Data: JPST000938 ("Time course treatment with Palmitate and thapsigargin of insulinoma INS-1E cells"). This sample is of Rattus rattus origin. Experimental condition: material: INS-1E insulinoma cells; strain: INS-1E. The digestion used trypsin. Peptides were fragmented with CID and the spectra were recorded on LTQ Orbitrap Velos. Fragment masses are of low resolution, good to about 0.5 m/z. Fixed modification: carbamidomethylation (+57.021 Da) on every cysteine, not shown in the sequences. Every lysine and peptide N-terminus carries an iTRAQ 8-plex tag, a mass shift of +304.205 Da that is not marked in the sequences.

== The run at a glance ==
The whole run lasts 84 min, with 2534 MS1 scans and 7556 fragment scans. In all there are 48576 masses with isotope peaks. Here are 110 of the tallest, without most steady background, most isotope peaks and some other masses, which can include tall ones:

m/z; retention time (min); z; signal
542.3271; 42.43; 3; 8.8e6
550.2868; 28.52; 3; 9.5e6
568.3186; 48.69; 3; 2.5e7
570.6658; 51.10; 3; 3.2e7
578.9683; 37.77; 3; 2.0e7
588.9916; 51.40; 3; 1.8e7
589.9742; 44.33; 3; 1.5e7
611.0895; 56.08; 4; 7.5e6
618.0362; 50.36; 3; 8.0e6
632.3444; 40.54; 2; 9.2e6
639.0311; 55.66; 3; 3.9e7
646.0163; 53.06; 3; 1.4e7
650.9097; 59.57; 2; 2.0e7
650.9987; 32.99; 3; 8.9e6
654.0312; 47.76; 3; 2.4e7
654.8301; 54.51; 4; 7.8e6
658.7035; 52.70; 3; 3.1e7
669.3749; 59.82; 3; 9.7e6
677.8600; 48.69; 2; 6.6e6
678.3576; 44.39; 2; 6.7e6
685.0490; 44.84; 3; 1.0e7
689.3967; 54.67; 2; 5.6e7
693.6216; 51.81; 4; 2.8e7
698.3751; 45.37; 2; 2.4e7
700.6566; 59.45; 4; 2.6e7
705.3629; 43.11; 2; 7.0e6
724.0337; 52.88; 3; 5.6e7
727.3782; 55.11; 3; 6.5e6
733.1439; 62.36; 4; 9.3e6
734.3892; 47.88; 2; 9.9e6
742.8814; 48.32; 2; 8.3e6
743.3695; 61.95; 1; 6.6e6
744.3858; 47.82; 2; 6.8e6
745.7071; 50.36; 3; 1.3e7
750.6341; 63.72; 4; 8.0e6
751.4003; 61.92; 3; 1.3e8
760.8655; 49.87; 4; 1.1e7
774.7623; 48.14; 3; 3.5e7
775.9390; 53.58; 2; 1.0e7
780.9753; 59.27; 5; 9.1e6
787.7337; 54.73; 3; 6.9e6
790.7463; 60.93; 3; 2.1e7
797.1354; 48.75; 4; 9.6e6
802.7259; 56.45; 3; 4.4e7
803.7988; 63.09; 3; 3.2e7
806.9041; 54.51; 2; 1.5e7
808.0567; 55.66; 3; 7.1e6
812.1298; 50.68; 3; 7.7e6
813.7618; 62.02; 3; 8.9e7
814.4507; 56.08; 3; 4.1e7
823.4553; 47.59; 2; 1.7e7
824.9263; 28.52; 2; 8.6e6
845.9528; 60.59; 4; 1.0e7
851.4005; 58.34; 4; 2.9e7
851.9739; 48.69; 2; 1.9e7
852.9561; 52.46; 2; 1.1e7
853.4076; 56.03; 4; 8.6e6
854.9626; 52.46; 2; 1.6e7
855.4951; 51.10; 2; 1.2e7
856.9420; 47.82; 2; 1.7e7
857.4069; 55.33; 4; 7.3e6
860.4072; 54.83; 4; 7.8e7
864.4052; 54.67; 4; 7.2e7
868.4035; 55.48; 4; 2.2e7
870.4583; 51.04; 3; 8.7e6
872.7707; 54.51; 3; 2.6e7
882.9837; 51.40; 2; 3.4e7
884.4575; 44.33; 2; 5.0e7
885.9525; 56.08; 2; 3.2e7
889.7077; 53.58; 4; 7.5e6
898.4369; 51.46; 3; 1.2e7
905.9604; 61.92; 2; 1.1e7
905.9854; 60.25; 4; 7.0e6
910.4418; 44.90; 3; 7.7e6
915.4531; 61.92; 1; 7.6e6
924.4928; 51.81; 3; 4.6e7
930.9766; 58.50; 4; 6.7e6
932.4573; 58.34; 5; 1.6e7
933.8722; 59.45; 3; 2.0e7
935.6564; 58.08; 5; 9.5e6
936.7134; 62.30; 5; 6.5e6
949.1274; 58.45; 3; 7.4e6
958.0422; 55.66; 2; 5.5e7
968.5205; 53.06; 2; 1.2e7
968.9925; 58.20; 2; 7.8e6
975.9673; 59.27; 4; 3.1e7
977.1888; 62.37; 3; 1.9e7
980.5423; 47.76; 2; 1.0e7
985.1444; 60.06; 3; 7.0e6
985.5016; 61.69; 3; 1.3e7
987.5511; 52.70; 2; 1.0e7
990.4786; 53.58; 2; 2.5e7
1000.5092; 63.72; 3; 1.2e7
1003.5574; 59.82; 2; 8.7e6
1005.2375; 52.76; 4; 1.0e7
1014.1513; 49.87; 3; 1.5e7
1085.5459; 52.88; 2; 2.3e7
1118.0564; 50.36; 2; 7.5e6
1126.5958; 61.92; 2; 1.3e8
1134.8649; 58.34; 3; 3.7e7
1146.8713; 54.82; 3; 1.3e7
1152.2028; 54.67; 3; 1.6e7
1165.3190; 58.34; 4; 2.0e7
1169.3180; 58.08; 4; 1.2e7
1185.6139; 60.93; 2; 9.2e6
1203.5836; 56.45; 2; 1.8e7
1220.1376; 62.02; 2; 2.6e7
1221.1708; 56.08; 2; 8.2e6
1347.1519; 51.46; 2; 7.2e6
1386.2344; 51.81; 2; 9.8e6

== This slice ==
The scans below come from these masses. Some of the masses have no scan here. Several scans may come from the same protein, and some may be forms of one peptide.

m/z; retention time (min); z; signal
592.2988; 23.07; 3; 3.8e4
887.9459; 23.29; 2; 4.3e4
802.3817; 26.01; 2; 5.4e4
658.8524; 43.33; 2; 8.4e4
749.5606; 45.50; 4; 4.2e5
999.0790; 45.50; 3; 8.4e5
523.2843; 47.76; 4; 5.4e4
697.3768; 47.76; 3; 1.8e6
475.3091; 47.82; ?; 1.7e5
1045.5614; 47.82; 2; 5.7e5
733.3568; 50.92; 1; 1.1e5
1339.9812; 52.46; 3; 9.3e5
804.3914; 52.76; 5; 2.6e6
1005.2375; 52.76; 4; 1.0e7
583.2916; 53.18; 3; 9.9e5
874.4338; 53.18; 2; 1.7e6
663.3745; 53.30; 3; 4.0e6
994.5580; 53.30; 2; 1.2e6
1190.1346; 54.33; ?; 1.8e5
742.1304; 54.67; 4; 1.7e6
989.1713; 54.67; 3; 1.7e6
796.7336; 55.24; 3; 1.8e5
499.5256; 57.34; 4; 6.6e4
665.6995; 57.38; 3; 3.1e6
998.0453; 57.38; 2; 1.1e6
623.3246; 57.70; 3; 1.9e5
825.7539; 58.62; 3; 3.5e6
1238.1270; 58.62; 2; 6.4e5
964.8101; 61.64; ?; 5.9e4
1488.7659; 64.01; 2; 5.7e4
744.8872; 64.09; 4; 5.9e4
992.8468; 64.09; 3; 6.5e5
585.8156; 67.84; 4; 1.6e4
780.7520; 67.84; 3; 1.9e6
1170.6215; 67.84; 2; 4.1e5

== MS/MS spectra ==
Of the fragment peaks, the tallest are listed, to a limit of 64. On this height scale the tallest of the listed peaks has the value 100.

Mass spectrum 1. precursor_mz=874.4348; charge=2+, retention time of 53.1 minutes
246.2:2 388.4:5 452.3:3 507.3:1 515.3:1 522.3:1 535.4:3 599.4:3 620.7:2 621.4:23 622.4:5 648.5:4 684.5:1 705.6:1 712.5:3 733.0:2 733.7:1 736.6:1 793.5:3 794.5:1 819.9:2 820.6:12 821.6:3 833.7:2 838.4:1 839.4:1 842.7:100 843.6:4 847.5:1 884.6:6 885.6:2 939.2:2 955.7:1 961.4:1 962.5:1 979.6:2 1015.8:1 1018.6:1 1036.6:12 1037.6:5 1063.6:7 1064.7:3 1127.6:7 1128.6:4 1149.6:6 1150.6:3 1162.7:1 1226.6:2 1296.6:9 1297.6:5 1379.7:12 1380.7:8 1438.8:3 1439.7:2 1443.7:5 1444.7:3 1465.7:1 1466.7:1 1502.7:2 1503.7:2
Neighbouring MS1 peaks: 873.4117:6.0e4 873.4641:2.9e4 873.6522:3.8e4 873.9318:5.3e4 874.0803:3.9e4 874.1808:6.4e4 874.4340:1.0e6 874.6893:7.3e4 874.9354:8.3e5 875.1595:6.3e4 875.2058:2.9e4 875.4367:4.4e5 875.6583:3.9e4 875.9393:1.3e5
Match: M[+15.9949]FLGDAGDVFEAR [0.99]
Protein: Nucleoporin p58/p45 (Nup58, P70581, Rattus norvegicus)
Labelled peaks: 246.2 y2 | 388.4 y7-H2O(2+) | 452.3 b1 | 522.3 y4 | 599.4 b2 | 621.4 y5 | 622.4 y5 M+1 | 684.5 a3 | 712.5 b3 | 793.5 y7 | 794.5 y7 M+1 | 884.6 b5 | 885.6 b5 M+1 | 1036.6 y10 | 1037.6 y10 M+1 | 1127.6 b8 | 1128.6 b8 M+1 | 1149.6 y11 | 1150.6 y11 M+1 | 1296.6 y12 | 1297.6 y12 M+1 | 1502.7 b11 | 1503.7 b11 M+1

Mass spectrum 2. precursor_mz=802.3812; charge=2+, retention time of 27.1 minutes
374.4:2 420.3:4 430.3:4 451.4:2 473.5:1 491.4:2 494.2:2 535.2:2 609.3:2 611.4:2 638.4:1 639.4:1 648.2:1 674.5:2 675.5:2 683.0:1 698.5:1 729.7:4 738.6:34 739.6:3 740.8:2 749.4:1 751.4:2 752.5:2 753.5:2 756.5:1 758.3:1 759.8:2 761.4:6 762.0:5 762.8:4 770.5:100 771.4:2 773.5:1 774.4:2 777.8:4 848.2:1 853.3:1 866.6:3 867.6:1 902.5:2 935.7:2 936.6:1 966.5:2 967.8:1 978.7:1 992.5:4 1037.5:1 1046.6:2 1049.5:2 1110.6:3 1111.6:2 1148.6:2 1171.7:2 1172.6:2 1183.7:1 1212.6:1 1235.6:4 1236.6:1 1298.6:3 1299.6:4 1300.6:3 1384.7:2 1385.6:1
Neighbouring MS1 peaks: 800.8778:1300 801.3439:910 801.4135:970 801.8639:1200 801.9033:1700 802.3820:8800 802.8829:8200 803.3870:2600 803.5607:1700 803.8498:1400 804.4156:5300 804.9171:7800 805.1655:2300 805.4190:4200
Match: SVM[+15.9949]IDEDM[+15.9949]TAR [0.99]
Protein: Scaffold protein ILK (Ilk, Q99J82, Rattus norvegicus)
Labelled peaks: 738.6 y6 | 739.6 y6 M+1 | 866.6 b5 | 867.6 b5 M+1 | 1110.6 b7 | 1111.6 b7 M+1

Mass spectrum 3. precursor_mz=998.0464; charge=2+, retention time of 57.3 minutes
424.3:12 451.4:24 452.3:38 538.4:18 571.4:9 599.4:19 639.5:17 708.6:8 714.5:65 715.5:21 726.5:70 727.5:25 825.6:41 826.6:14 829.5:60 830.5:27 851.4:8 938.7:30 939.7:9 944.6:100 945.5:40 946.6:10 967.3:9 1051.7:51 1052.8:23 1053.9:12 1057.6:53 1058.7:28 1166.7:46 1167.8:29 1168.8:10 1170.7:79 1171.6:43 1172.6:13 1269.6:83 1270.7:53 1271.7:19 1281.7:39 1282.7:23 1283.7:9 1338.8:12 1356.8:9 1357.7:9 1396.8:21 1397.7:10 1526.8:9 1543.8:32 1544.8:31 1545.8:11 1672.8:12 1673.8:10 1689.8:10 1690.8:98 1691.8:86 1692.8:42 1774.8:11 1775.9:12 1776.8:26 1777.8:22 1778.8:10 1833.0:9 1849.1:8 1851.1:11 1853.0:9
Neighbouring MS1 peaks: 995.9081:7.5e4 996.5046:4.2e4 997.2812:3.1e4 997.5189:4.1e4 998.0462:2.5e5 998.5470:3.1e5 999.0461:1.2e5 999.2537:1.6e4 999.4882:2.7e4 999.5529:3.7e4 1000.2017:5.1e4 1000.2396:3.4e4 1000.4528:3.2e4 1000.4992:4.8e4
Match: FFDDDLLVSTSK [0.99]
Protein: Retinal rod rhodopsin-sensitive cGMP 3',5'-cyclic phosphodiesterase subunit delta (Pde6d, A6JWI9, Rattus norvegicus)
Labelled peaks: 424.3 a1 | 451.4 y1 | 452.3 b1 | 538.4 y2 | 571.4 a2 | 599.4 b2 | 639.5 y3 | 708.6 y4-H2O | 714.5 b3 | 715.5 b3 M+1 | 726.5 y4 | 727.5 y4 M+1 | 825.6 y5 | 826.6 y5 M+1 | 829.5 b4 | 830.5 b4 M+1 | 938.7 y6 | 939.7 y6 M+1 | 944.6 b5 | 945.5 b5 M+1 | 1051.7 y7 | 1052.8 y7 M+1 | 1057.6 b6 | 1058.7 b6 M+1 | 1166.7 y8 | 1167.8 y8 M+1 | 1170.7 b7 | 1171.6 b7 M+1 | 1269.6 b8 | 1270.7 b8 M+1 | 1281.7 y9 | 1282.7 y9 M+1 | 1338.8 b9-H2O | 1356.8 b9 | 1357.7 b9 M+1 | 1396.8 y10 | 1397.7 y10 M+1 | 1526.8 b11-H2O or y11-NH3 | 1543.8 y11

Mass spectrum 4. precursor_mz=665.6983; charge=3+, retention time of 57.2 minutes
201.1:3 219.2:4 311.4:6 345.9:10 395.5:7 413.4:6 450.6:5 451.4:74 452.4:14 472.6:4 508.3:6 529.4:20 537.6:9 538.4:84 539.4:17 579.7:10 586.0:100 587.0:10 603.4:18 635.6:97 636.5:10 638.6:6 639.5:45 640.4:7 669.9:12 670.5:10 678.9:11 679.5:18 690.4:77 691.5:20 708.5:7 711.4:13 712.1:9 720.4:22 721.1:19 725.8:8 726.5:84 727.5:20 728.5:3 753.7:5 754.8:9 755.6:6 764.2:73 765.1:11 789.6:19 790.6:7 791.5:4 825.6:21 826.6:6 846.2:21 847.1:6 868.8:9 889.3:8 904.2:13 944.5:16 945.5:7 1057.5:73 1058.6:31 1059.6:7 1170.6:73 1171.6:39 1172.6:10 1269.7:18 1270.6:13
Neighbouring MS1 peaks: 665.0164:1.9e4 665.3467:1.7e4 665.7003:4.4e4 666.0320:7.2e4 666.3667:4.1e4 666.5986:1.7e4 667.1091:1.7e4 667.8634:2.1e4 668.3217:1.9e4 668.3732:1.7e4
Same neutral mass as scan 3, at another charge and at about the same time. Recurring here: that scan's b6, b7, b8, y1, y2, y3, y4 and y5.
Match: FFDDDLLVSTSK [0.99]
Protein: Retinal rod rhodopsin-sensitive cGMP 3',5'-cyclic phosphodiesterase subunit delta (Pde6d, A6JWI9, Rattus norvegicus)
Labelled peaks: 413.4 y5(2+) | 451.4 y1 | 529.4 b6(2+) | 538.4 y2 | 539.4 y2 M+1 | 586.0 b7(2+) | 635.6 b8(2+) | 639.5 y3 | 640.4 y3 M+1 | 669.9 b9-H2O(2+) | 678.9 b9(2+) | 708.5 y4-H2O | 720.4 b10-H2O(2+) | 726.5 y4 | 727.5 y4 M+1 | 764.2 b11-H2O(2+) | 825.6 y5 | 826.6 y5 M+1 | 944.5 b5 | 945.5 b5 M+1 | 1057.5 b6 | 1058.6 b6 M+1 | 1170.6 b7 | 1171.6 b7 M+1 | 1269.7 b8 | 1270.6 b8 M+1

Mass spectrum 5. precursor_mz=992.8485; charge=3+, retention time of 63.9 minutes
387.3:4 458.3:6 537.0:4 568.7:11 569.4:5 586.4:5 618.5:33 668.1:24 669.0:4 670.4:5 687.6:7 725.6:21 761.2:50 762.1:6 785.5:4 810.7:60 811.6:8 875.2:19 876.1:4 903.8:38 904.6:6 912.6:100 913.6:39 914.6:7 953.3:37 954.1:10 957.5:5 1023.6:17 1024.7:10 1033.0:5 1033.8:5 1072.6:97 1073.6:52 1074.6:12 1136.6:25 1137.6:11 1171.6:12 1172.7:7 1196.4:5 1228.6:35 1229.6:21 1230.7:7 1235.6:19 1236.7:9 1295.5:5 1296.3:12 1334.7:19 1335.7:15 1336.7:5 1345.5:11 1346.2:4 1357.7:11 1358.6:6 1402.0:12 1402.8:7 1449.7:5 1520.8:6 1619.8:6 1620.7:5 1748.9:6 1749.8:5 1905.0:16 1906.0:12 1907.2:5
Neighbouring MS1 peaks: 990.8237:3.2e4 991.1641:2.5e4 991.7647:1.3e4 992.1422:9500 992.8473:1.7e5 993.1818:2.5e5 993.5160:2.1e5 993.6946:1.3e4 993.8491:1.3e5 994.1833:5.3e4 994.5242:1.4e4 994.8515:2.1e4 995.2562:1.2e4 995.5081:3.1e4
Match: ICDGCIIVVDAVEGVCPQTQAVLR [0.99]
Protein: Elongation factor-like GTPase 1 (Efl1, A6JCK4, Rattus norvegicus)
Labelled peaks: 387.3 y3 | 458.3 y4 | 537.0 y9(2+) | 569.4 y5-NH3 | 586.4 y5 | 618.5 b8(2+) | 668.1 b9(2+) | 687.6 y6 | 725.6 b10(2+) | 761.2 b11(2+) | 810.7 b12(2+) | 875.2 b13(2+) | 903.8 b14(2+) | 912.6 y8 | 913.6 y8 M+1 | 953.3 b15(2+) | 1023.6 b6 | 1024.7 b6 M+1 | 1033.0 b16(2+) | 1072.6 y9 | 1073.6 y9 M+1 | 1136.6 b7 | 1137.6 b7 M+1 | 1171.6 y10 | 1172.7 y10 M+1 | 1196.4 b19(2+) | 1228.6 y11 | 1229.6 y11 M+1 | 1235.6 b8 | 1236.7 b8 M+1 | 1295.5 b21(2+) | 1334.7 b9 | 1335.7 b9 M+1 | 1345.5 b22(2+) | 1357.7 y12 | 1358.6 y12 M+1 | 1402.0 b23(2+) | 1449.7 b10 | 1520.8 b11 | 1619.8 b12 | 1620.7 b12 M+1 | 1748.9 b13 | 1749.8 b13 M+1 | 1905.0 b15 | 1906.0 b15 M+1

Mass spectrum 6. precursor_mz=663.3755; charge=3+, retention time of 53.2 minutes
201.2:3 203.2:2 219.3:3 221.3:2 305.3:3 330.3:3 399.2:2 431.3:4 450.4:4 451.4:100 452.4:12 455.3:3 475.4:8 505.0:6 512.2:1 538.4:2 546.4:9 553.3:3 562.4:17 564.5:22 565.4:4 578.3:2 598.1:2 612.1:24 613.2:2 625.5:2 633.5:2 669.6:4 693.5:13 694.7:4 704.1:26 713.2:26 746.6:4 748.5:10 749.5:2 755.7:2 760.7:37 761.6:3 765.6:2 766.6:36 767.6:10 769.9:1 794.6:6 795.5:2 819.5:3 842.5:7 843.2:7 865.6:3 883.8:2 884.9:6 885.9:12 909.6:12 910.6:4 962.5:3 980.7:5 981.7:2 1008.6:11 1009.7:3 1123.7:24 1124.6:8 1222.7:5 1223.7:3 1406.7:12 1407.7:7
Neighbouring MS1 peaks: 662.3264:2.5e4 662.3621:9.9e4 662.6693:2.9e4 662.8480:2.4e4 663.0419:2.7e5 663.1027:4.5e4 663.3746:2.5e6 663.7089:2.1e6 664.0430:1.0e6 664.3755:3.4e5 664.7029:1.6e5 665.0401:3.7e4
Match: GLAFTDVDVDSIK [0.99]
Protein: Fibronectin (Fn1, P04937, Rattus norvegicus)
Labelled peaks: 451.4 y1 | 452.4 y1 M+1 | 455.3 b6(2+) | 475.4 b2 | 505.0 b7(2+) | 546.4 b3 | 562.4 b8(2+) | 564.5 y2 | 565.4 y2 M+1 | 598.1 y8(2+) | 612.1 b9(2+) | 669.6 b10(2+) | 693.5 b4 | 694.7 b4 M+1 | 704.1 b11-H2O(2+) | 713.2 b11(2+) or y10-H2O(2+) | 748.5 y4-H2O or y11-H2O(2+) | 760.7 b12-H2O(2+) | 766.6 y4 | 767.6 y4 M+1 | 794.6 b5 | 795.5 b5 M+1 | 865.6 y5 | 909.6 b6 | 910.6 b6 M+1 | 980.7 y6 | 981.7 y6 M+1 | 1008.6 b7 | 1009.7 b7 M+1 | 1123.7 b8 | 1124.6 b8 M+1 | 1222.7 b9 | 1223.7 b9 M+1 | 1406.7 b11-H2O | 1407.7 b11-H2O M+1

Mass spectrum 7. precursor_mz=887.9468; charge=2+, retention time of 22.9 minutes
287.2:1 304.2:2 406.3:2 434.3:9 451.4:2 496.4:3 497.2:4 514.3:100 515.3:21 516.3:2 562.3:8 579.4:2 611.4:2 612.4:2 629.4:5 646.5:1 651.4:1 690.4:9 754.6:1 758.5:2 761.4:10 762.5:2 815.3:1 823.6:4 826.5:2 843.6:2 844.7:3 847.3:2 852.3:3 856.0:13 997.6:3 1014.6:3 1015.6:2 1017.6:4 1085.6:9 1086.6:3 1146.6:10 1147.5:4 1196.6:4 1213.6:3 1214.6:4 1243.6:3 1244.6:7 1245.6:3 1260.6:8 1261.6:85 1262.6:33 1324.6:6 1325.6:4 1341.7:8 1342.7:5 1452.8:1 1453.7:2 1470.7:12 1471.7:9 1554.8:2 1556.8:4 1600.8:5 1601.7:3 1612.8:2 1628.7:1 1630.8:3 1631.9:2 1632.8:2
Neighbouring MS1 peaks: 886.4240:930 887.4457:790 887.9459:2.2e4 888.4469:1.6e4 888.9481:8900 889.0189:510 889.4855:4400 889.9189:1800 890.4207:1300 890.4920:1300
Match: EQQAQQEDPIER [0.99]
Protein: RAB GTPase activating protein 1 (Rabgap1, D3ZX42, Rattus norvegicus)
Labelled peaks: 304.2 y2 | 434.3 b1 | 496.4 y4-H2O | 497.2 y4-NH3 | 514.3 y4 | 515.3 y4 M+1 | 562.3 b2 | 611.4 y5-H2O | 629.4 y5 | 690.4 b3 | 758.5 y6 | 761.4 b4 | 762.5 b4 M+1 | 997.6 y8-NH3 | 1014.6 y8 | 1015.6 y8 M+1 | 1017.6 b6 | 1085.6 y9 | 1086.6 y9 M+1 | 1146.6 b7 | 1147.5 b7 M+1 | 1196.6 y10-NH3 | 1213.6 y10 | 1243.6 b8-H2O | 1244.6 b8-NH3 | 1245.6 b8-NH3 M+1 | 1261.6 b8 | 1262.6 b8 M+1 | 1324.6 y11-NH3 | 1325.6 y11-NH3 M+1 | 1453.7 b10-H2O | 1600.8 b11 | 1601.7 b11 M+1

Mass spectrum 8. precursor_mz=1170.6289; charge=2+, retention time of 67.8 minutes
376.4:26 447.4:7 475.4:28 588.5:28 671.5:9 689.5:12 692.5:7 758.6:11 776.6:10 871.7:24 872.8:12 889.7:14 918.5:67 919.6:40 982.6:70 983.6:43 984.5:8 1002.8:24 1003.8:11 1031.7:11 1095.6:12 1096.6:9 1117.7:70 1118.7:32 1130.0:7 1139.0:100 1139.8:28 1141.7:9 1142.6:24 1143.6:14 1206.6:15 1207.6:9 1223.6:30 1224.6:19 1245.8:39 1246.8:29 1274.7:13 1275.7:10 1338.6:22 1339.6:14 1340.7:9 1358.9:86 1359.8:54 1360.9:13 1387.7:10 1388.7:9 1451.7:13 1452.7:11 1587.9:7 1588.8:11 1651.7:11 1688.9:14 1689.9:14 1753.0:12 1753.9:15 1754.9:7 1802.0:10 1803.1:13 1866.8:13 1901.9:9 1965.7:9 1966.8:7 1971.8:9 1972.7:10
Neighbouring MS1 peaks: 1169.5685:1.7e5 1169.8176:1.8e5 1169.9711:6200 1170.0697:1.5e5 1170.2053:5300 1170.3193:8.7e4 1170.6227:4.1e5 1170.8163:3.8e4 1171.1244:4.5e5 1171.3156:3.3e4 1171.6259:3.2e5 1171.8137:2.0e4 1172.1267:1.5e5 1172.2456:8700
Match: AVITSLLDQIPEM[+15.9949]FADTR [0.99]
Protein: SEC24 homolog C, COPII coat complex component (Sec24c, A0A0G2K626, Rattus norvegicus)
Labelled peaks: 376.4 b1 | 447.4 a2 | 475.4 b2 | 588.5 b3 | 671.5 b4-H2O | 689.5 b4 | 758.6 b5-H2O | 776.6 b5 | 871.7 b6-H2O | 872.8 b6-H2O M+1 | 889.7 b6 | 982.6 y8 | 983.6 y8 M+1 | 1002.8 b7 | 1003.8 b7 M+1 | 1095.6 y9 | 1096.6 y9 M+1 | 1117.7 b8 | 1118.7 b8 M+1 | 1206.6 y10-NH3 | 1207.6 y10-NH3 M+1 | 1223.6 y10 | 1224.6 y10 M+1 | 1245.8 b9 | 1246.8 b9 M+1 | 1338.6 y11 | 1339.6 y11 M+1 | 1358.9 b10 | 1359.8 b10 M+1 | 1451.7 y12 | 1452.7 y12 M+1 | 1651.7 y14 | 1753.0 y15 | 1753.9 y15 M+1

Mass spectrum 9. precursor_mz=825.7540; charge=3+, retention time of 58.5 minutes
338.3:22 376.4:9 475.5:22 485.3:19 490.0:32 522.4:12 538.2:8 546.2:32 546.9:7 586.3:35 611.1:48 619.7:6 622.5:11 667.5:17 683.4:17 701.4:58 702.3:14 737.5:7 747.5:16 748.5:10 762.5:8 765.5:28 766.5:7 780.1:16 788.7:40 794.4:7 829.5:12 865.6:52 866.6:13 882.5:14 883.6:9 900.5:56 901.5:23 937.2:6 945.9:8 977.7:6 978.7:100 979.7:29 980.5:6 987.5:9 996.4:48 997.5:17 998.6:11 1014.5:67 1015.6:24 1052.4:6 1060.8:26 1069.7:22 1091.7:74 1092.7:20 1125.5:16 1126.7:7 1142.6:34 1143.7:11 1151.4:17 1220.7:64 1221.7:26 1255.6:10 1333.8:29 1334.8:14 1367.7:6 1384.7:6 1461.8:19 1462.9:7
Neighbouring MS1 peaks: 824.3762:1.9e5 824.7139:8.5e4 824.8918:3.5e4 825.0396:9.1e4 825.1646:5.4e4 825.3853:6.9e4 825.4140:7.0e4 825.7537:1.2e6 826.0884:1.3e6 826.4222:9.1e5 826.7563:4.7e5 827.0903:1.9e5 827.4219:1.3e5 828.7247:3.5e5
Match: AVFDQIIELQNAQDTM[+15.9949]YR [0.99]
Protein: Tubulin gamma complex component 3 (Tubgcp3, A0A8I6GLP6, Rattus norvegicus)
Labelled peaks: 338.3 y2 | 376.4 b1 | 475.5 b2 | 485.3 y3 | 490.0 b6(2+) | 586.3 y4 | 611.1 b8(2+) | 622.5 b3 | 667.5 b9(2+) | 683.4 y5-H2O | 701.4 y5 | 702.3 y5 M+1 | 737.5 b4 | 788.7 b11(2+) | 829.5 y6 | 865.6 b5 | 866.6 b5 M+1 | 882.5 y7-H2O | 883.6 y7-H2O M+1 | 900.5 y7 | 901.5 y7 M+1 | 945.9 b14(2+) | 978.7 b6 | 979.7 b6 M+1 | 996.4 b15(2+) | 1014.5 y8 | 1015.6 y8 M+1 | 1060.8 b16-H2O(2+) | 1069.7 b16(2+) | 1091.7 b7 | 1092.7 b7 M+1 | 1142.6 y9 | 1143.7 y9 M+1 | 1151.4 b17(2+) | 1220.7 b8 | 1221.7 b8 M+1 | 1255.6 y10 | 1333.8 b9 | 1334.8 b9 M+1 | 1367.7 y11-NH3 | 1384.7 y11 | 1461.8 b10 | 1462.9 b10 M+1

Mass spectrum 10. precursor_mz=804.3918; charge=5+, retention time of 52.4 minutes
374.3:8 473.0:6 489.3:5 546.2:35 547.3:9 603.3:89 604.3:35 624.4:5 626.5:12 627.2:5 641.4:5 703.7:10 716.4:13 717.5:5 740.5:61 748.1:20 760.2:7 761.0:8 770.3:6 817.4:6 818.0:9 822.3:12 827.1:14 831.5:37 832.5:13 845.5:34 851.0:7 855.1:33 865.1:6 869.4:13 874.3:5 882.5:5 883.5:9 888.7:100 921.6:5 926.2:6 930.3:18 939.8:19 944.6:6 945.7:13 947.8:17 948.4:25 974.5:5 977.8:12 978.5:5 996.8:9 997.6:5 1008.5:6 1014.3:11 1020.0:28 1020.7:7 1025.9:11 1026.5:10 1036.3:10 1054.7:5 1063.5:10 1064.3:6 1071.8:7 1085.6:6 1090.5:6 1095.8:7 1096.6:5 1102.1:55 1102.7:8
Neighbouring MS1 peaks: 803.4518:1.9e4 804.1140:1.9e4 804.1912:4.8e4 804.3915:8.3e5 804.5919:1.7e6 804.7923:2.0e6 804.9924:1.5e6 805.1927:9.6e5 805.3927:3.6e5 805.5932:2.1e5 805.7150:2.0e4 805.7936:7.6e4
Match: ADLM[+15.9949]DRLQAALDNEAGGRPAM[+15.9949]EPGNGSLDLGGDAAGR [0.98]
Protein: Heterogeneous nuclear ribonucleoprotein U (Hnrnpu, Q6IMY8, Rattus norvegicus)
Labelled peaks: 374.3 y4 | 489.3 y5 | 546.2 y6 | 547.3 y6 M+1 | 603.3 y7 | 703.7 b10(2+) | 716.4 y8 | 717.5 y8 M+1 | 831.5 y9 | 832.5 y9 M+1 | 845.5 b21(3+) | 974.5 b15(2+) | 1036.3 y22(2+)

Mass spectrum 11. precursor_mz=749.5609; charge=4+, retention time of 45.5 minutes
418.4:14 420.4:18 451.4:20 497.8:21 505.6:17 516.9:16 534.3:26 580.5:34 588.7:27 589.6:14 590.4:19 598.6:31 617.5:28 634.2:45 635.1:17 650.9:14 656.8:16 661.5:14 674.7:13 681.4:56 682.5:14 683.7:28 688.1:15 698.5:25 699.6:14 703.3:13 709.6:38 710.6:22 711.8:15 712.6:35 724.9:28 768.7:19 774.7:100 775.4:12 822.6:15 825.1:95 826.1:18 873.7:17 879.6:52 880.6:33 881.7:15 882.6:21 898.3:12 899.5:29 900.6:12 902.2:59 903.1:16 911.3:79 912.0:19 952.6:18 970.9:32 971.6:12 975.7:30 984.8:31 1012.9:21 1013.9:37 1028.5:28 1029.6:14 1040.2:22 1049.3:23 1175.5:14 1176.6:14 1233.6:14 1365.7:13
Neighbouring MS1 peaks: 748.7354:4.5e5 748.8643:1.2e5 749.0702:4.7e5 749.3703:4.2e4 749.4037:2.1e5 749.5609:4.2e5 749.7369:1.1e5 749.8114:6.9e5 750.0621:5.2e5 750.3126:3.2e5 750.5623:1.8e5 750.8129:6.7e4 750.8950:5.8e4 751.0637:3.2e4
Match: DNFW[+31.9898]EM[+15.9949]GDTGPCGPCSEIHYDR [0.90]
Protein: Alanine--tRNA ligase, cytoplasmic (Aars1, P50475, Rattus norvegicus)
Labelled peaks: 420.4 b1 | 497.8 y12(3+) | 516.9 y13(3+) | 534.3 b2 | 590.4 y4 | 617.5 y10(2+) | 656.8 y17(3+) | 681.4 b3 | 682.5 b3 M+1 | 703.3 y5 | 774.7 y13(2+) | 825.1 y14(2+) | 882.6 y15(2+) | 899.5 b4 | 900.6 b4 M+1 | 911.3 y16(2+) | 984.8 y17(2+) | 1028.5 b5 | 1029.6 b5 M+1 | 1049.3 y18(2+) | 1175.5 b6 | 1233.6 y10

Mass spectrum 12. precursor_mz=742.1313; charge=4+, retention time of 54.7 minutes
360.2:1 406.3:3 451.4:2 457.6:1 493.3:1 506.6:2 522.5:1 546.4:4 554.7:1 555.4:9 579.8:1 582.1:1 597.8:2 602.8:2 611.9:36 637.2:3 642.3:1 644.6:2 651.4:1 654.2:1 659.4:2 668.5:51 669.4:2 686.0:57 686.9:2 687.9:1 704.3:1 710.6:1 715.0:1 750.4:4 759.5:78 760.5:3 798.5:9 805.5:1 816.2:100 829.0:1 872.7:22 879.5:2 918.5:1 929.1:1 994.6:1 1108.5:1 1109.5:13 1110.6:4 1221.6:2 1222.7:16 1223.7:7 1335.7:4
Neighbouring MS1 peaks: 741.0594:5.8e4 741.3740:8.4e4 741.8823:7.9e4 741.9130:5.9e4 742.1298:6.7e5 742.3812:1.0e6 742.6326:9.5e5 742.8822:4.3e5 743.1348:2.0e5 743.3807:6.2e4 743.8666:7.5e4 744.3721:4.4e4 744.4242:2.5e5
Match: TSGTVEDDLIIFPDDCEFKR [0.99]
Protein: Proteasomal ubiquitin receptor ADRM1 (Adrm1, Q9JMB5, Rattus norvegicus)
Labelled peaks: 406.3 b1 | 555.4 b8(2+) | 611.9 b9(2+) | 637.2 y7(2+) | 668.5 b10(2+) | 686.0 y8(2+) | 750.4 b5 | 759.5 y9(2+) | 798.5 b12(2+) | 816.2 y10(2+) | 872.7 y11(2+) | 1109.5 b8 | 1110.6 b8 M+1 | 1222.7 b9 | 1223.7 b9 M+1 | 1335.7 b10

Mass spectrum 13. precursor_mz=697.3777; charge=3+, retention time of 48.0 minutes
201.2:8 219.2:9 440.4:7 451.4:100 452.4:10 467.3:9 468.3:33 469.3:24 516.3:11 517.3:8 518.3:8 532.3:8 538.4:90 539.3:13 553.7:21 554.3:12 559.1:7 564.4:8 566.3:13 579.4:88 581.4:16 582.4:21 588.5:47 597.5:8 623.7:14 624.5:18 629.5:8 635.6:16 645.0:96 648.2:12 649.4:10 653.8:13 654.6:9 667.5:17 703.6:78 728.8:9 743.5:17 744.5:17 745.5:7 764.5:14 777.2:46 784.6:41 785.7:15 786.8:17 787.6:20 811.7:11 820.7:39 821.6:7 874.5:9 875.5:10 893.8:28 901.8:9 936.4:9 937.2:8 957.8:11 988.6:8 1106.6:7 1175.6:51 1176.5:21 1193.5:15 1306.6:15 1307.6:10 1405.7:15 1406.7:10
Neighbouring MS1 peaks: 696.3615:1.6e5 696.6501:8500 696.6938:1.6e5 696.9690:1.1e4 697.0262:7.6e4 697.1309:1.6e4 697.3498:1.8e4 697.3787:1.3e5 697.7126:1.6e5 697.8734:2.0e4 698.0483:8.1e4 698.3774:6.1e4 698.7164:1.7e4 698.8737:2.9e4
Match: NLNEDDTSLVFSK [0.99]
Protein: Neurolysin, mitochondrial (Nln, P42676, Rattus norvegicus)
Labelled peaks: 440.4 y5-H2O(2+) | 451.4 y1 | 452.4 y1 M+1 | 532.3 b2 | 538.4 y2 | 539.3 y2 M+1 | 553.7 b7(2+) | 588.5 b8-H2O(2+) | 597.5 b8(2+) | 629.5 b3-NH3 | 645.0 b9-H2O(2+) | 653.8 b9(2+) | 667.5 y3-H2O | 703.6 b10(2+) | 777.2 b11(2+) | 784.6 y4 | 785.7 y4 M+1 | 811.7 b12-H2O(2+) | 820.7 b12(2+) | 1106.6 b7 | 1175.6 b8-H2O | 1176.5 b8-H2O M+1 | 1193.5 b8 | 1306.6 b9 | 1307.6 b9 M+1 | 1405.7 b10 | 1406.7 b10 M+1

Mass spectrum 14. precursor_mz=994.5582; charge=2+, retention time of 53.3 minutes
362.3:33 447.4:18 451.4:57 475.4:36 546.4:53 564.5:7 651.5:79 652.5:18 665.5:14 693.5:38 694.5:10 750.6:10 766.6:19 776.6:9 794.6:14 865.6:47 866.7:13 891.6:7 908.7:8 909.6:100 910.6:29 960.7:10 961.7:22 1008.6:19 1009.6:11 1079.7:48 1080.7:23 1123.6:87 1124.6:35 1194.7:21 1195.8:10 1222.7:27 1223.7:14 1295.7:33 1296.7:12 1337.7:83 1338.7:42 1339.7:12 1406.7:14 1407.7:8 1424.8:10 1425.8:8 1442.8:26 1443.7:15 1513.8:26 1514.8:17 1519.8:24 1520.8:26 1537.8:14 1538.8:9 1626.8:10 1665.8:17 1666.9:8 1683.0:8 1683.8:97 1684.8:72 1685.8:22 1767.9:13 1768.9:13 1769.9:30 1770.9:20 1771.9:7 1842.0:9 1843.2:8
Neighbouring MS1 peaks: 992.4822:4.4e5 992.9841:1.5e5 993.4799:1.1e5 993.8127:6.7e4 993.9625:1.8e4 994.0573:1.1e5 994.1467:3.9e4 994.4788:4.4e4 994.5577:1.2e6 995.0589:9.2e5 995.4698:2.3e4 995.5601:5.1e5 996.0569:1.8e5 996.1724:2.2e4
Same neutral mass as scan 6, at another charge and at about the same time. Recurring here: scan 6's b6, b7, b8, b9, y1, y2, y4 and y5.
Match: GLAFTDVDVDSIK [0.99]
Protein: Fibronectin (Fn1, P04937, Rattus norvegicus)
Labelled peaks: 362.3 b1 | 447.4 a2 | 451.4 y1 | 475.4 b2 | 546.4 b3 | 564.5 y2 | 651.5 y3 | 652.5 y3 M+1 | 665.5 a4 | 693.5 b4 | 694.5 b4 M+1 | 766.6 y4 | 776.6 b5-H2O | 794.6 b5 | 865.6 y5 | 866.7 y5 M+1 | 891.6 b6-H2O | 909.6 b6 | 910.6 b6 M+1 | 1008.6 b7 | 1009.6 b7 M+1 | 1079.7 y7 | 1080.7 y7 M+1 | 1123.6 b8 | 1124.6 b8 M+1 | 1194.7 y8 | 1195.8 y8 M+1 | 1222.7 b9 | 1223.7 b9 M+1 | 1295.7 y9 | 1296.7 y9 M+1 | 1337.7 b10 | 1338.7 b10 M+1 | 1406.7 b11-H2O | 1424.8 b11 | 1442.8 y10 | 1443.7 y10 M+1 | 1513.8 y11 | 1514.8 y11 M+1 | 1519.8 b12-H2O | 1537.8 b12 | 1538.8 b12 M+1 | 1626.8 y12

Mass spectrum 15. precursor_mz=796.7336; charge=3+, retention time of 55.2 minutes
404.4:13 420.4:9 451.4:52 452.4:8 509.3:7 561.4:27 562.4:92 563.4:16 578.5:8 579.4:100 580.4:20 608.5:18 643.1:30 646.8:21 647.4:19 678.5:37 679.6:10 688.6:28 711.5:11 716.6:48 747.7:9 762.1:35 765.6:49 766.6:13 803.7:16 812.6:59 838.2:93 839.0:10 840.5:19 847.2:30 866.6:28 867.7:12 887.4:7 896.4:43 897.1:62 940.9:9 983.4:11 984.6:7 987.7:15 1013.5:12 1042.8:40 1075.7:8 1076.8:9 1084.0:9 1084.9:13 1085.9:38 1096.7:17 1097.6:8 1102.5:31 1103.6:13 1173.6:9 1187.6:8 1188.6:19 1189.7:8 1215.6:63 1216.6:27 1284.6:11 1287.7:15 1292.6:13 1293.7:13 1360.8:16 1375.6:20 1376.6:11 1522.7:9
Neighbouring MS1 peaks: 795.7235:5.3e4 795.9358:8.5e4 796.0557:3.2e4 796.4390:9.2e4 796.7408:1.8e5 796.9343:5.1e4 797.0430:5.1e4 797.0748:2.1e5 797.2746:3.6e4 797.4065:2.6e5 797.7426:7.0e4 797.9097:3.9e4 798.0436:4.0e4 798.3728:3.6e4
Match: DAGYEFDICFTSVQK [0.99]
Protein: Phosphoglycerate mutase 1 (Pgam1, P25113, Rattus norvegicus)
Labelled peaks: 420.4 b1 | 451.4 y1 | 452.4 y1 M+1 | 561.4 y2-H2O | 562.4 y2-NH3 | 563.4 y2-NH3 M+1 | 578.5 y7-H2O(2+) | 579.4 y2 | 580.4 y2 M+1 | 608.5 b8(2+) | 678.5 y3 | 679.6 y3 M+1 | 688.6 b9(2+) | 711.5 b4 | 762.1 b10(2+) | 765.6 y4 | 766.6 y4 M+1 | 812.6 b11(2+) | 840.5 b5 | 866.6 y5 | 867.7 y5 M+1 | 896.4 b13-H2O(2+) | 987.7 b6 | 1013.5 y6 | 1102.5 b7 | 1103.6 b7 M+1 | 1173.6 y7 | 1215.6 b8 | 1216.6 b8 M+1 | 1375.6 b9 | 1376.6 b9 M+1 | 1522.7 b10

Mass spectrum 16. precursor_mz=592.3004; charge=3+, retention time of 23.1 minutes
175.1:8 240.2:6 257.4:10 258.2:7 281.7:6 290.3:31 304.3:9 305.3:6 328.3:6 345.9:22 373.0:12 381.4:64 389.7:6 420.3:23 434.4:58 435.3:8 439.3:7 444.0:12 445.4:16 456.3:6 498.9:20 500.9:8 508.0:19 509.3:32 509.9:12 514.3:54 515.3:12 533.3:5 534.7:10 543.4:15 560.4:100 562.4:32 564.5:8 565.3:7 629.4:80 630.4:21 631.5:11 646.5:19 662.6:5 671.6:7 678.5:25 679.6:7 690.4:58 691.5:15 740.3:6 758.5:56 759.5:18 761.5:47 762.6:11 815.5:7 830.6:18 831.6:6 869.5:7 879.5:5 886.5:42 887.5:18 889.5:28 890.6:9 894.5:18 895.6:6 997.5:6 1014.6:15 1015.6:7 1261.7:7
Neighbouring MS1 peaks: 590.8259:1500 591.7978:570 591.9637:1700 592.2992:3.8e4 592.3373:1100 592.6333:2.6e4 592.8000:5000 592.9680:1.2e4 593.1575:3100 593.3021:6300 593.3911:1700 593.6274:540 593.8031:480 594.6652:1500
Same neutral mass as scan 7, at another charge and at about the same time. The peaks in common include that scan's b3, b4, b8, y2, y4, y5, y6 and y8.
Match: EQQAQQEDPIER [0.99]
Protein: RAB GTPase activating protein 1 (Rabgap1, D3ZX42, Rattus norvegicus)
Labelled peaks: 175.1 y1 | 281.7 b2(2+) | 304.3 y2 | 345.9 b3(2+) | 381.4 b4(2+) | 434.4 b1 | 435.3 b1 M+1 | 444.0 y7(2+) | 445.4 b5(2+) | 498.9 y8-H2O(2+) | 508.0 y8(2+) | 509.3 b6(2+) | 514.3 y4 | 515.3 y4 M+1 | 543.4 y9(2+) | 562.4 b2 | 629.4 y5 | 630.4 y5 M+1 | 690.4 b3 | 691.5 b3 M+1 | 740.3 y6-H2O | 758.5 y6 | 759.5 y6 M+1 | 761.5 b4 | 762.6 b4 M+1 | 869.5 y7-NH3 | 886.5 y7 | 887.5 y7 M+1 | 889.5 b5 | 890.6 b5 M+1 | 997.5 y8-NH3 | 1014.6 y8 | 1015.6 y8 M+1 | 1261.7 b8

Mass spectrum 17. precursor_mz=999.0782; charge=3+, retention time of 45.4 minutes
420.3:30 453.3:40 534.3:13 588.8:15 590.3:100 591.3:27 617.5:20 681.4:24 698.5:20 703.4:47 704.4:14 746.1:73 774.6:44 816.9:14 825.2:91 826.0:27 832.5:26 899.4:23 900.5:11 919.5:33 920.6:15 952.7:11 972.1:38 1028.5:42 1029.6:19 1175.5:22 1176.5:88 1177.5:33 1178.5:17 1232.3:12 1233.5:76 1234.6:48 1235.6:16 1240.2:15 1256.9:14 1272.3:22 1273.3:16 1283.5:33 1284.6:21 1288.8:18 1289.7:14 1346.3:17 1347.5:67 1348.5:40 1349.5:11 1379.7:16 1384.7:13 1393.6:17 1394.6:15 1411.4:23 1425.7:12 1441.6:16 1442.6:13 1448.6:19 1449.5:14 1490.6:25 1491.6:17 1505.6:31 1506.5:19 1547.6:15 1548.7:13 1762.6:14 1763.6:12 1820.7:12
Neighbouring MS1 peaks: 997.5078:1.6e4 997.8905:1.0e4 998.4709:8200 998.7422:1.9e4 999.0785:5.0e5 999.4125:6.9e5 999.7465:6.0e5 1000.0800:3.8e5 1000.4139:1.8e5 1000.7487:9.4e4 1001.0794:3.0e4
The same neutral mass as scan 11, in a different charge state and at about the same time. Shared peaks include scan 11's b5, b6, y4, y5, y10, y10(2+), y13(2+) and y14(2+).
Match: DNFW[+31.9898]EM[+15.9949]GDTGPCGPCSEIHYDR [0.90]
Protein: Alanine--tRNA ligase, cytoplasmic (Aars1, P50475, Rattus norvegicus)
Labelled peaks: 420.3 b1 | 453.3 y3 | 534.3 b2 | 588.8 y9(2+) or y15(3+) | 590.3 y4 | 591.3 y4 M+1 | 617.5 y10(2+) | 681.4 b3 | 703.4 y5 | 704.4 y5 M+1 | 746.1 y12(2+) | 774.6 y13(2+) | 825.2 y14(2+) | 832.5 y6 | 899.4 b4 | 900.5 b4 M+1 | 919.5 y7 | 920.6 y7 M+1 | 1028.5 b5 | 1029.6 b5 M+1 | 1175.5 b6 | 1176.5 y9 | 1177.5 y9 M+1 | 1233.5 y10 | 1234.6 y10 M+1 | 1272.3 b19(2+) | 1288.8 y21(2+) | 1347.5 b8 | 1348.5 b8 M+1 | 1393.6 y11 | 1394.6 y11 M+1 | 1411.4 b21(2+) | 1448.6 b9 | 1449.5 b9 M+1 | 1490.6 y12 | 1491.6 y12 M+1 | 1505.6 b10 | 1506.5 b10 M+1 | 1547.6 y13 | 1548.7 y13 M+1 | 1762.6 b12 | 1763.6 b12 M+1 | 1820.7 y16

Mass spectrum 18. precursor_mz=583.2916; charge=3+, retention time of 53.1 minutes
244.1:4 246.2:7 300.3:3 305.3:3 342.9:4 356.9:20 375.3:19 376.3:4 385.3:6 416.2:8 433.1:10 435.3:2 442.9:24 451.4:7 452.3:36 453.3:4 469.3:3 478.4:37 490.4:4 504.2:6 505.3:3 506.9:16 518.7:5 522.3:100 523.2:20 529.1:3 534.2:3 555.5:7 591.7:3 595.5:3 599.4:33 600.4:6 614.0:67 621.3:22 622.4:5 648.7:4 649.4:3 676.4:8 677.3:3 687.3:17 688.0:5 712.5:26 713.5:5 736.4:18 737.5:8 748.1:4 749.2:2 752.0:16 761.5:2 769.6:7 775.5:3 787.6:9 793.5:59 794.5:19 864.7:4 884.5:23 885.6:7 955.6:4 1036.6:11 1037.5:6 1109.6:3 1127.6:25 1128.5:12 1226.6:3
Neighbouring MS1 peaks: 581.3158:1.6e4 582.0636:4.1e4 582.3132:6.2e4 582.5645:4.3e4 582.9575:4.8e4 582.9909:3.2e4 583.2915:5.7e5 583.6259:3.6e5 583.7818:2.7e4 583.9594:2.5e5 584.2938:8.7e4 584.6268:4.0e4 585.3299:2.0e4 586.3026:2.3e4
The same neutral mass as scan 1, in a different charge state and at about the same time. The peaks in common include scan 1's b3, b5, b8, y2, y4, y5, y7 and y10.
Match: M[+15.9949]FLGDAGDVFEAR [0.99]
Protein: Nucleoporin p58/p45 (Nup58, P70581, Rattus norvegicus)
Labelled peaks: 246.2 y2 | 356.9 b3(2+) | 375.3 y3 | 376.3 y3 M+1 | 433.1 y8(2+) | 442.9 b5(2+) | 452.3 b1 | 453.3 b1 M+1 | 469.3 b6-H2O(2+) | 478.4 b6(2+) | 490.4 y9(2+) | 504.2 y4-H2O | 506.9 b7(2+) | 522.3 y4 | 523.2 y4 M+1 | 599.4 b2 | 600.4 b2 M+1 | 614.0 b9(2+) | 621.3 y5 | 622.4 y5 M+1 | 687.3 b10(2+) | 712.5 b3 | 713.5 b3 M+1 | 736.4 y6 | 737.5 y6 M+1 | 752.0 b11(2+) | 769.6 b4 | 775.5 y7-H2O | 787.6 b12(2+) | 793.5 y7 | 794.5 y7 M+1 | 884.5 b5 | 885.6 b5 M+1 | 955.6 b6 | 1036.6 y10 | 1037.5 y10 M+1 | 1109.6 b8-H2O | 1127.6 b8 | 1128.5 b8 M+1 | 1226.6 b9

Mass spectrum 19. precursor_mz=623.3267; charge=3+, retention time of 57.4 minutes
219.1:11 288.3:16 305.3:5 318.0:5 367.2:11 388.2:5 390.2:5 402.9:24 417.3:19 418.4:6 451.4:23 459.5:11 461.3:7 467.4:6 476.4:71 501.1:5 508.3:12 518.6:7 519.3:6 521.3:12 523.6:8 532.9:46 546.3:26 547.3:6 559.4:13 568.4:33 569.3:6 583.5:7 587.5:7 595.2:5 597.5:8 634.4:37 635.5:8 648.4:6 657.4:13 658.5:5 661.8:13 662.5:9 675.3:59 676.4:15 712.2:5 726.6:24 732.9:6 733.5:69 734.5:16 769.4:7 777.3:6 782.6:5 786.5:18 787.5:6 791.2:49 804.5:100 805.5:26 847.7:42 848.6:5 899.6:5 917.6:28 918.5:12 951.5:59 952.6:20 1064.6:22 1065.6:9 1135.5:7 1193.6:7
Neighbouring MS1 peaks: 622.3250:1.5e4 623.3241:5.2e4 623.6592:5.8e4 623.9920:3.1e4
Match: SELVAM[+15.9949]LEEEELR [0.99]
Protein: ADP-ribosylation factor-like protein 1 (Arl1, P61212, Rattus norvegicus)
Labelled peaks: 288.3 y2 | 367.2 b4(2+) | 402.9 y6(2+) | 417.3 y3 | 418.4 y3 M+1 | 459.5 y7(2+) | 467.4 b6-H2O(2+) | 476.4 b6(2+) | 521.3 b2 | 532.9 y8(2+) or b7(2+) | 546.3 y4 | 547.3 y4 M+1 | 559.4 y9-H2O(2+) | 568.4 y9(2+) | 597.5 b8(2+) | 634.4 b3 | 635.5 b3 M+1 | 657.4 y5-H2O | 658.5 y5-H2O M+1 | 661.8 b9(2+) | 675.3 y5 | 676.4 y5 M+1 | 726.6 b10(2+) | 733.5 b4 | 734.5 b4 M+1 | 786.5 b5-H2O or y6-H2O | 791.2 b11(2+) | 804.5 b5 or y6 | 847.7 b12(2+) | 899.6 y7-H2O | 917.6 y7 | 918.5 y7 M+1 | 951.5 b6 | 952.6 b6 M+1 | 1064.6 y8 | 1065.6 y8 M+1 | 1135.5 y9 | 1193.6 b8

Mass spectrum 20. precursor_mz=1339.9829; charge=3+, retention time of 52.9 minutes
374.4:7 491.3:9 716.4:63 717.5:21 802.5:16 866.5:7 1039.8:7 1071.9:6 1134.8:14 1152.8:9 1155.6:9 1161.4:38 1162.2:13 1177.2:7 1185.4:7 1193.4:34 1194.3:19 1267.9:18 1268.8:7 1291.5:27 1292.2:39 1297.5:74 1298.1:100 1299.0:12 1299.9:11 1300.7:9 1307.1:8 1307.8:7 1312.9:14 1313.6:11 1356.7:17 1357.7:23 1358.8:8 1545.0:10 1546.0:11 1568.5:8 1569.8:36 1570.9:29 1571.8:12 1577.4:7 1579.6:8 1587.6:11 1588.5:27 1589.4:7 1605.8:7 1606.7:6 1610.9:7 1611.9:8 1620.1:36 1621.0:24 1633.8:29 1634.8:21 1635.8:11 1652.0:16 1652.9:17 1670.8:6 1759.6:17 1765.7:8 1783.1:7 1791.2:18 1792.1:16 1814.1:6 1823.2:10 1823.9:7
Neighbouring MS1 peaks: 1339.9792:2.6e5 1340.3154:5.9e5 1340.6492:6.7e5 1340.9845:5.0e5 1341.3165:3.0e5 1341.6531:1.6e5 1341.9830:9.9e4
Match: ADLM[+15.9949]DRLQAALDNEAGGRPAM[+15.9949]EPGNGSLDLGGDAAGR [0.90]
Protein: Heterogeneous nuclear ribonucleoprotein U (Hnrnpu, Q6IMY8, Rattus norvegicus)
Labelled peaks: 374.4 y4 | 491.3 b2 | 716.4 y8 | 717.5 y8 M+1 | 866.5 b5 | 1071.9 y23(2+) | 1193.4 y25(2+) or b20(2+) | 1298.1 y27-H2O(2+) | 1307.1 y27(2+) | 1356.7 y15 | 1605.8 a12 | 1633.8 b12 | 1634.8 b12 M+1 | 1652.0 b29(2+) | 1765.7 b32(2+) | 1823.2 b33(2+)

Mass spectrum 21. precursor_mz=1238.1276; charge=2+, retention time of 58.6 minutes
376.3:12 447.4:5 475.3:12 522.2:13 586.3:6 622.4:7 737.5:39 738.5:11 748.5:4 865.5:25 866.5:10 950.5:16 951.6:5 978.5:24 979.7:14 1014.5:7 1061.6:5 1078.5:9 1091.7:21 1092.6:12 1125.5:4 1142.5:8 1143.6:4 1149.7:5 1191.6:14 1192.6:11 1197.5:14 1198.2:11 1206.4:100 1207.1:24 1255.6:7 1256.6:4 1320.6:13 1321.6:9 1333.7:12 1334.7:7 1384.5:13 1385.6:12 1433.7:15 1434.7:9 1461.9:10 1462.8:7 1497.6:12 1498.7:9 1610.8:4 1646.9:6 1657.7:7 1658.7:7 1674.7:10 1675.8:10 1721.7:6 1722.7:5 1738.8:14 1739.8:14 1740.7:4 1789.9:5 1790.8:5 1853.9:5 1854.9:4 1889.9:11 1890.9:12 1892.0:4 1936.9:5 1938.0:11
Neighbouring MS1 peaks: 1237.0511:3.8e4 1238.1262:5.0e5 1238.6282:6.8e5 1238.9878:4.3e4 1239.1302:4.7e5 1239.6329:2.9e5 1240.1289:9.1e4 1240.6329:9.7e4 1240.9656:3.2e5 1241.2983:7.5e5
Same neutral mass as scan 9, in a different charge state and at about the same time. The peaks in common include that scan's b7, b9, b10, y4, y8, y9, y10 and y11.
Match: AVFDQIIELQNAQDTM[+15.9949]YR [0.99]
Protein: Tubulin gamma complex component 3 (Tubgcp3, A0A8I6GLP6, Rattus norvegicus)
Labelled peaks: 376.3 b1 | 447.4 a2 | 475.3 b2 | 586.3 y4 | 622.4 b3 | 737.5 b4 | 738.5 b4 M+1 | 865.5 b5 | 866.5 b5 M+1 | 950.5 a6 | 978.5 b6 | 979.7 b6 M+1 | 1014.5 y8 | 1091.7 b7 | 1092.6 b7 M+1 | 1125.5 y9-NH3 | 1142.5 y9 | 1143.6 y9 M+1 | 1255.6 y10 | 1256.6 y10 M+1 | 1333.7 b9 | 1334.7 b9 M+1 | 1384.5 y11 | 1385.6 y11 M+1 | 1461.9 b10 | 1462.8 b10 M+1 | 1497.6 y12 | 1498.7 y12 M+1 | 1610.8 y13 | 1646.9 b12 | 1721.7 y14-NH3 | 1722.7 y14-NH3 M+1 | 1738.8 y14 | 1739.8 y14 M+1 | 1853.9 y15 | 1854.9 y15 M+1 | 1889.9 b14 | 1890.9 b14 M+1

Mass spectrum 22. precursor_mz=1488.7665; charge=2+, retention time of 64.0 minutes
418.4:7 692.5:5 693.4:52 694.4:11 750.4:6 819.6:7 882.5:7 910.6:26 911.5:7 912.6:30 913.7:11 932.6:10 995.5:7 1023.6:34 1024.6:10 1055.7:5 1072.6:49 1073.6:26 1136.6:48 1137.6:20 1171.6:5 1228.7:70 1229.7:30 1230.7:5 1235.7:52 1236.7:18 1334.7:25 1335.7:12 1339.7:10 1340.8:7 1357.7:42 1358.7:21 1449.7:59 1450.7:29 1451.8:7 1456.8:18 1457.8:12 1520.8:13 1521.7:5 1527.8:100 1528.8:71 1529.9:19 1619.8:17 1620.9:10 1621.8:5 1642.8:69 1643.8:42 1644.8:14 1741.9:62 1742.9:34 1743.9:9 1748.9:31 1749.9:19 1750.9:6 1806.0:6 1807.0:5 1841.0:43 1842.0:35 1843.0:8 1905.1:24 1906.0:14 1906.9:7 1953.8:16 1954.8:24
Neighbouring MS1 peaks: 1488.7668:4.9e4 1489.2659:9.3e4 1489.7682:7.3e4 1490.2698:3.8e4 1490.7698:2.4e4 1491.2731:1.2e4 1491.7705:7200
Same neutral mass as scan 5, in a different charge state and at about the same time. Recurring here: scan 5's b12, b13, b15, y8, y9, y10, y11 and y12.
Match: ICDGCIIVVDAVEGVCPQTQAVLR [0.99]
Protein: Elongation factor-like GTPase 1 (Efl1, A6JCK4, Rattus norvegicus)
Labelled peaks: 418.4 b1 | 693.4 b3 | 694.4 b3 M+1 | 750.4 b4 | 882.5 a5 | 910.6 b5 | 911.5 b5 M+1 | 912.6 y8 | 913.7 y8 M+1 | 995.5 a6 | 1023.6 b6 | 1024.6 b6 M+1 | 1055.7 y9-NH3 | 1072.6 y9 | 1073.6 y9 M+1 | 1136.6 b7 | 1137.6 b7 M+1 | 1171.6 y10 | 1228.7 y11 | 1229.7 y11 M+1 | 1235.7 b8 | 1236.7 b8 M+1 | 1334.7 b9 | 1335.7 b9 M+1 | 1339.7 y12-H2O | 1357.7 y12 | 1358.7 y12 M+1 | 1449.7 b10 | 1450.7 b10 M+1 | 1456.8 y13 | 1457.8 y13 M+1 | 1520.8 b11 | 1521.7 b11 M+1 | 1527.8 y14 | 1528.8 y14 M+1 | 1619.8 b12 | 1620.9 b12 M+1 | 1642.8 y15 | 1643.8 y15 M+1 | 1741.9 y16 | 1742.9 y16 M+1 | 1748.9 b13 | 1749.9 b13 M+1 | 1806.0 b14 | 1807.0 b14 M+1 | 1841.0 y17 | 1842.0 y17 M+1 | 1905.1 b15 | 1906.0 b15 M+1

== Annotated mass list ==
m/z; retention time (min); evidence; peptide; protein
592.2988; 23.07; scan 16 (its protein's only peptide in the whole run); EQQAQQEDPIER; Rabgap1 (rests on one peptide)
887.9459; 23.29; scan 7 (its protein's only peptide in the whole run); EQQAQQEDPIER; Rabgap1 (rests on one peptide)
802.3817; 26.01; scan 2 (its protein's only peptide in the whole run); SVM[+15.9949]IDEDM[+15.9949]TAR; Ilk (rests on one peptide)
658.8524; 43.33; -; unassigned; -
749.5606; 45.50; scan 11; DNFW[+31.9898]EM[+15.9949]GDTGPCGPCSEIHYDR; Aars1
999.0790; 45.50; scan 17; DNFW[+31.9898]EM[+15.9949]GDTGPCGPCSEIHYDR; Aars1
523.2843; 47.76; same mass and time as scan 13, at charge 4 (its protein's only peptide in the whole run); NLNEDDTSLVFSK; Nln (rests on one peptide)
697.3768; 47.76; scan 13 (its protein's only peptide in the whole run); NLNEDDTSLVFSK; Nln (rests on one peptide)
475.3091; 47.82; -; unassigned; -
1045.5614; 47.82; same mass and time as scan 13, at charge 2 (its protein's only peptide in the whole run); NLNEDDTSLVFSK; Nln (rests on one peptide)
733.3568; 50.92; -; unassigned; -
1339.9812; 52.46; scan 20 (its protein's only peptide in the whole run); ADLM[+15.9949]DRLQAALDNEAGGRPAM[+15.9949]EPGNGSLDLGGDAAGR; Hnrnpu (rests on one peptide)
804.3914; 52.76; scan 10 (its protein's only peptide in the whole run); ADLM[+15.9949]DRLQAALDNEAGGRPAM[+15.9949]EPGNGSLDLGGDAAGR; Hnrnpu (rests on one peptide)
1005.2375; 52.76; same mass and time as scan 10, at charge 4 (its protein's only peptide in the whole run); ADLM[+15.9949]DRLQAALDNEAGGRPAM[+15.9949]EPGNGSLDLGGDAAGR; Hnrnpu (rests on one peptide)
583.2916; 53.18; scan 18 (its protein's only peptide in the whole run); M[+15.9949]FLGDAGDVFEAR; Nup58 (rests on one peptide)
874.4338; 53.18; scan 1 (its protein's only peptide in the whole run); M[+15.9949]FLGDAGDVFEAR; Nup58 (rests on one peptide)
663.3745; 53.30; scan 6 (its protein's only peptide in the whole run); GLAFTDVDVDSIK; Fn1 (rests on one peptide)
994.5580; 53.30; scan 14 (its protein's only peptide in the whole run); GLAFTDVDVDSIK; Fn1 (rests on one peptide)
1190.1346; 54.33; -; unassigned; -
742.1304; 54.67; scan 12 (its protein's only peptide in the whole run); TSGTVEDDLIIFPDDCEFKR; Adrm1 (rests on one peptide)
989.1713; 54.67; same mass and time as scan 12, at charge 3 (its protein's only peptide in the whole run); TSGTVEDDLIIFPDDCEFKR; Adrm1 (rests on one peptide)
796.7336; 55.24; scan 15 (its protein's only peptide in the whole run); DAGYEFDICFTSVQK; Pgam1 (rests on one peptide)
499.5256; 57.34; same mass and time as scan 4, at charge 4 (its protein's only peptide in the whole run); FFDDDLLVSTSK; Pde6d (rests on one peptide)
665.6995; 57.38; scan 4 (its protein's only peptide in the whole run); FFDDDLLVSTSK; Pde6d (rests on one peptide)
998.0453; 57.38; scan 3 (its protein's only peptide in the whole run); FFDDDLLVSTSK; Pde6d (rests on one peptide)
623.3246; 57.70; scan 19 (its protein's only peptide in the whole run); SELVAM[+15.9949]LEEEELR; Arl1 (rests on one peptide)
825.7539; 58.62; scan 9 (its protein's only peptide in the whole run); AVFDQIIELQNAQDTM[+15.9949]YR; Tubgcp3 (rests on one peptide)
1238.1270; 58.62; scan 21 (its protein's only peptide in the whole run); AVFDQIIELQNAQDTM[+15.9949]YR; Tubgcp3 (rests on one peptide)
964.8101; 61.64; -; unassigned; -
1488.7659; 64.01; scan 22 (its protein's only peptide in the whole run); ICDGCIIVVDAVEGVCPQTQAVLR; Efl1 (rests on one peptide)
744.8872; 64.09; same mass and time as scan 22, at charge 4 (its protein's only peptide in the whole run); ICDGCIIVVDAVEGVCPQTQAVLR; Efl1 (rests on one peptide)
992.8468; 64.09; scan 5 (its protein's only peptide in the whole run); ICDGCIIVVDAVEGVCPQTQAVLR; Efl1 (rests on one peptide)
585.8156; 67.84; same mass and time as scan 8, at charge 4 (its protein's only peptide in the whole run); AVITSLLDQIPEM[+15.9949]FADTR; Sec24c (rests on one peptide)
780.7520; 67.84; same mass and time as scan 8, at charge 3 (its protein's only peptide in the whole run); AVITSLLDQIPEM[+15.9949]FADTR; Sec24c (rests on one peptide)
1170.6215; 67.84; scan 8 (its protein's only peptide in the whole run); AVITSLLDQIPEM[+15.9949]FADTR; Sec24c (rests on one peptide)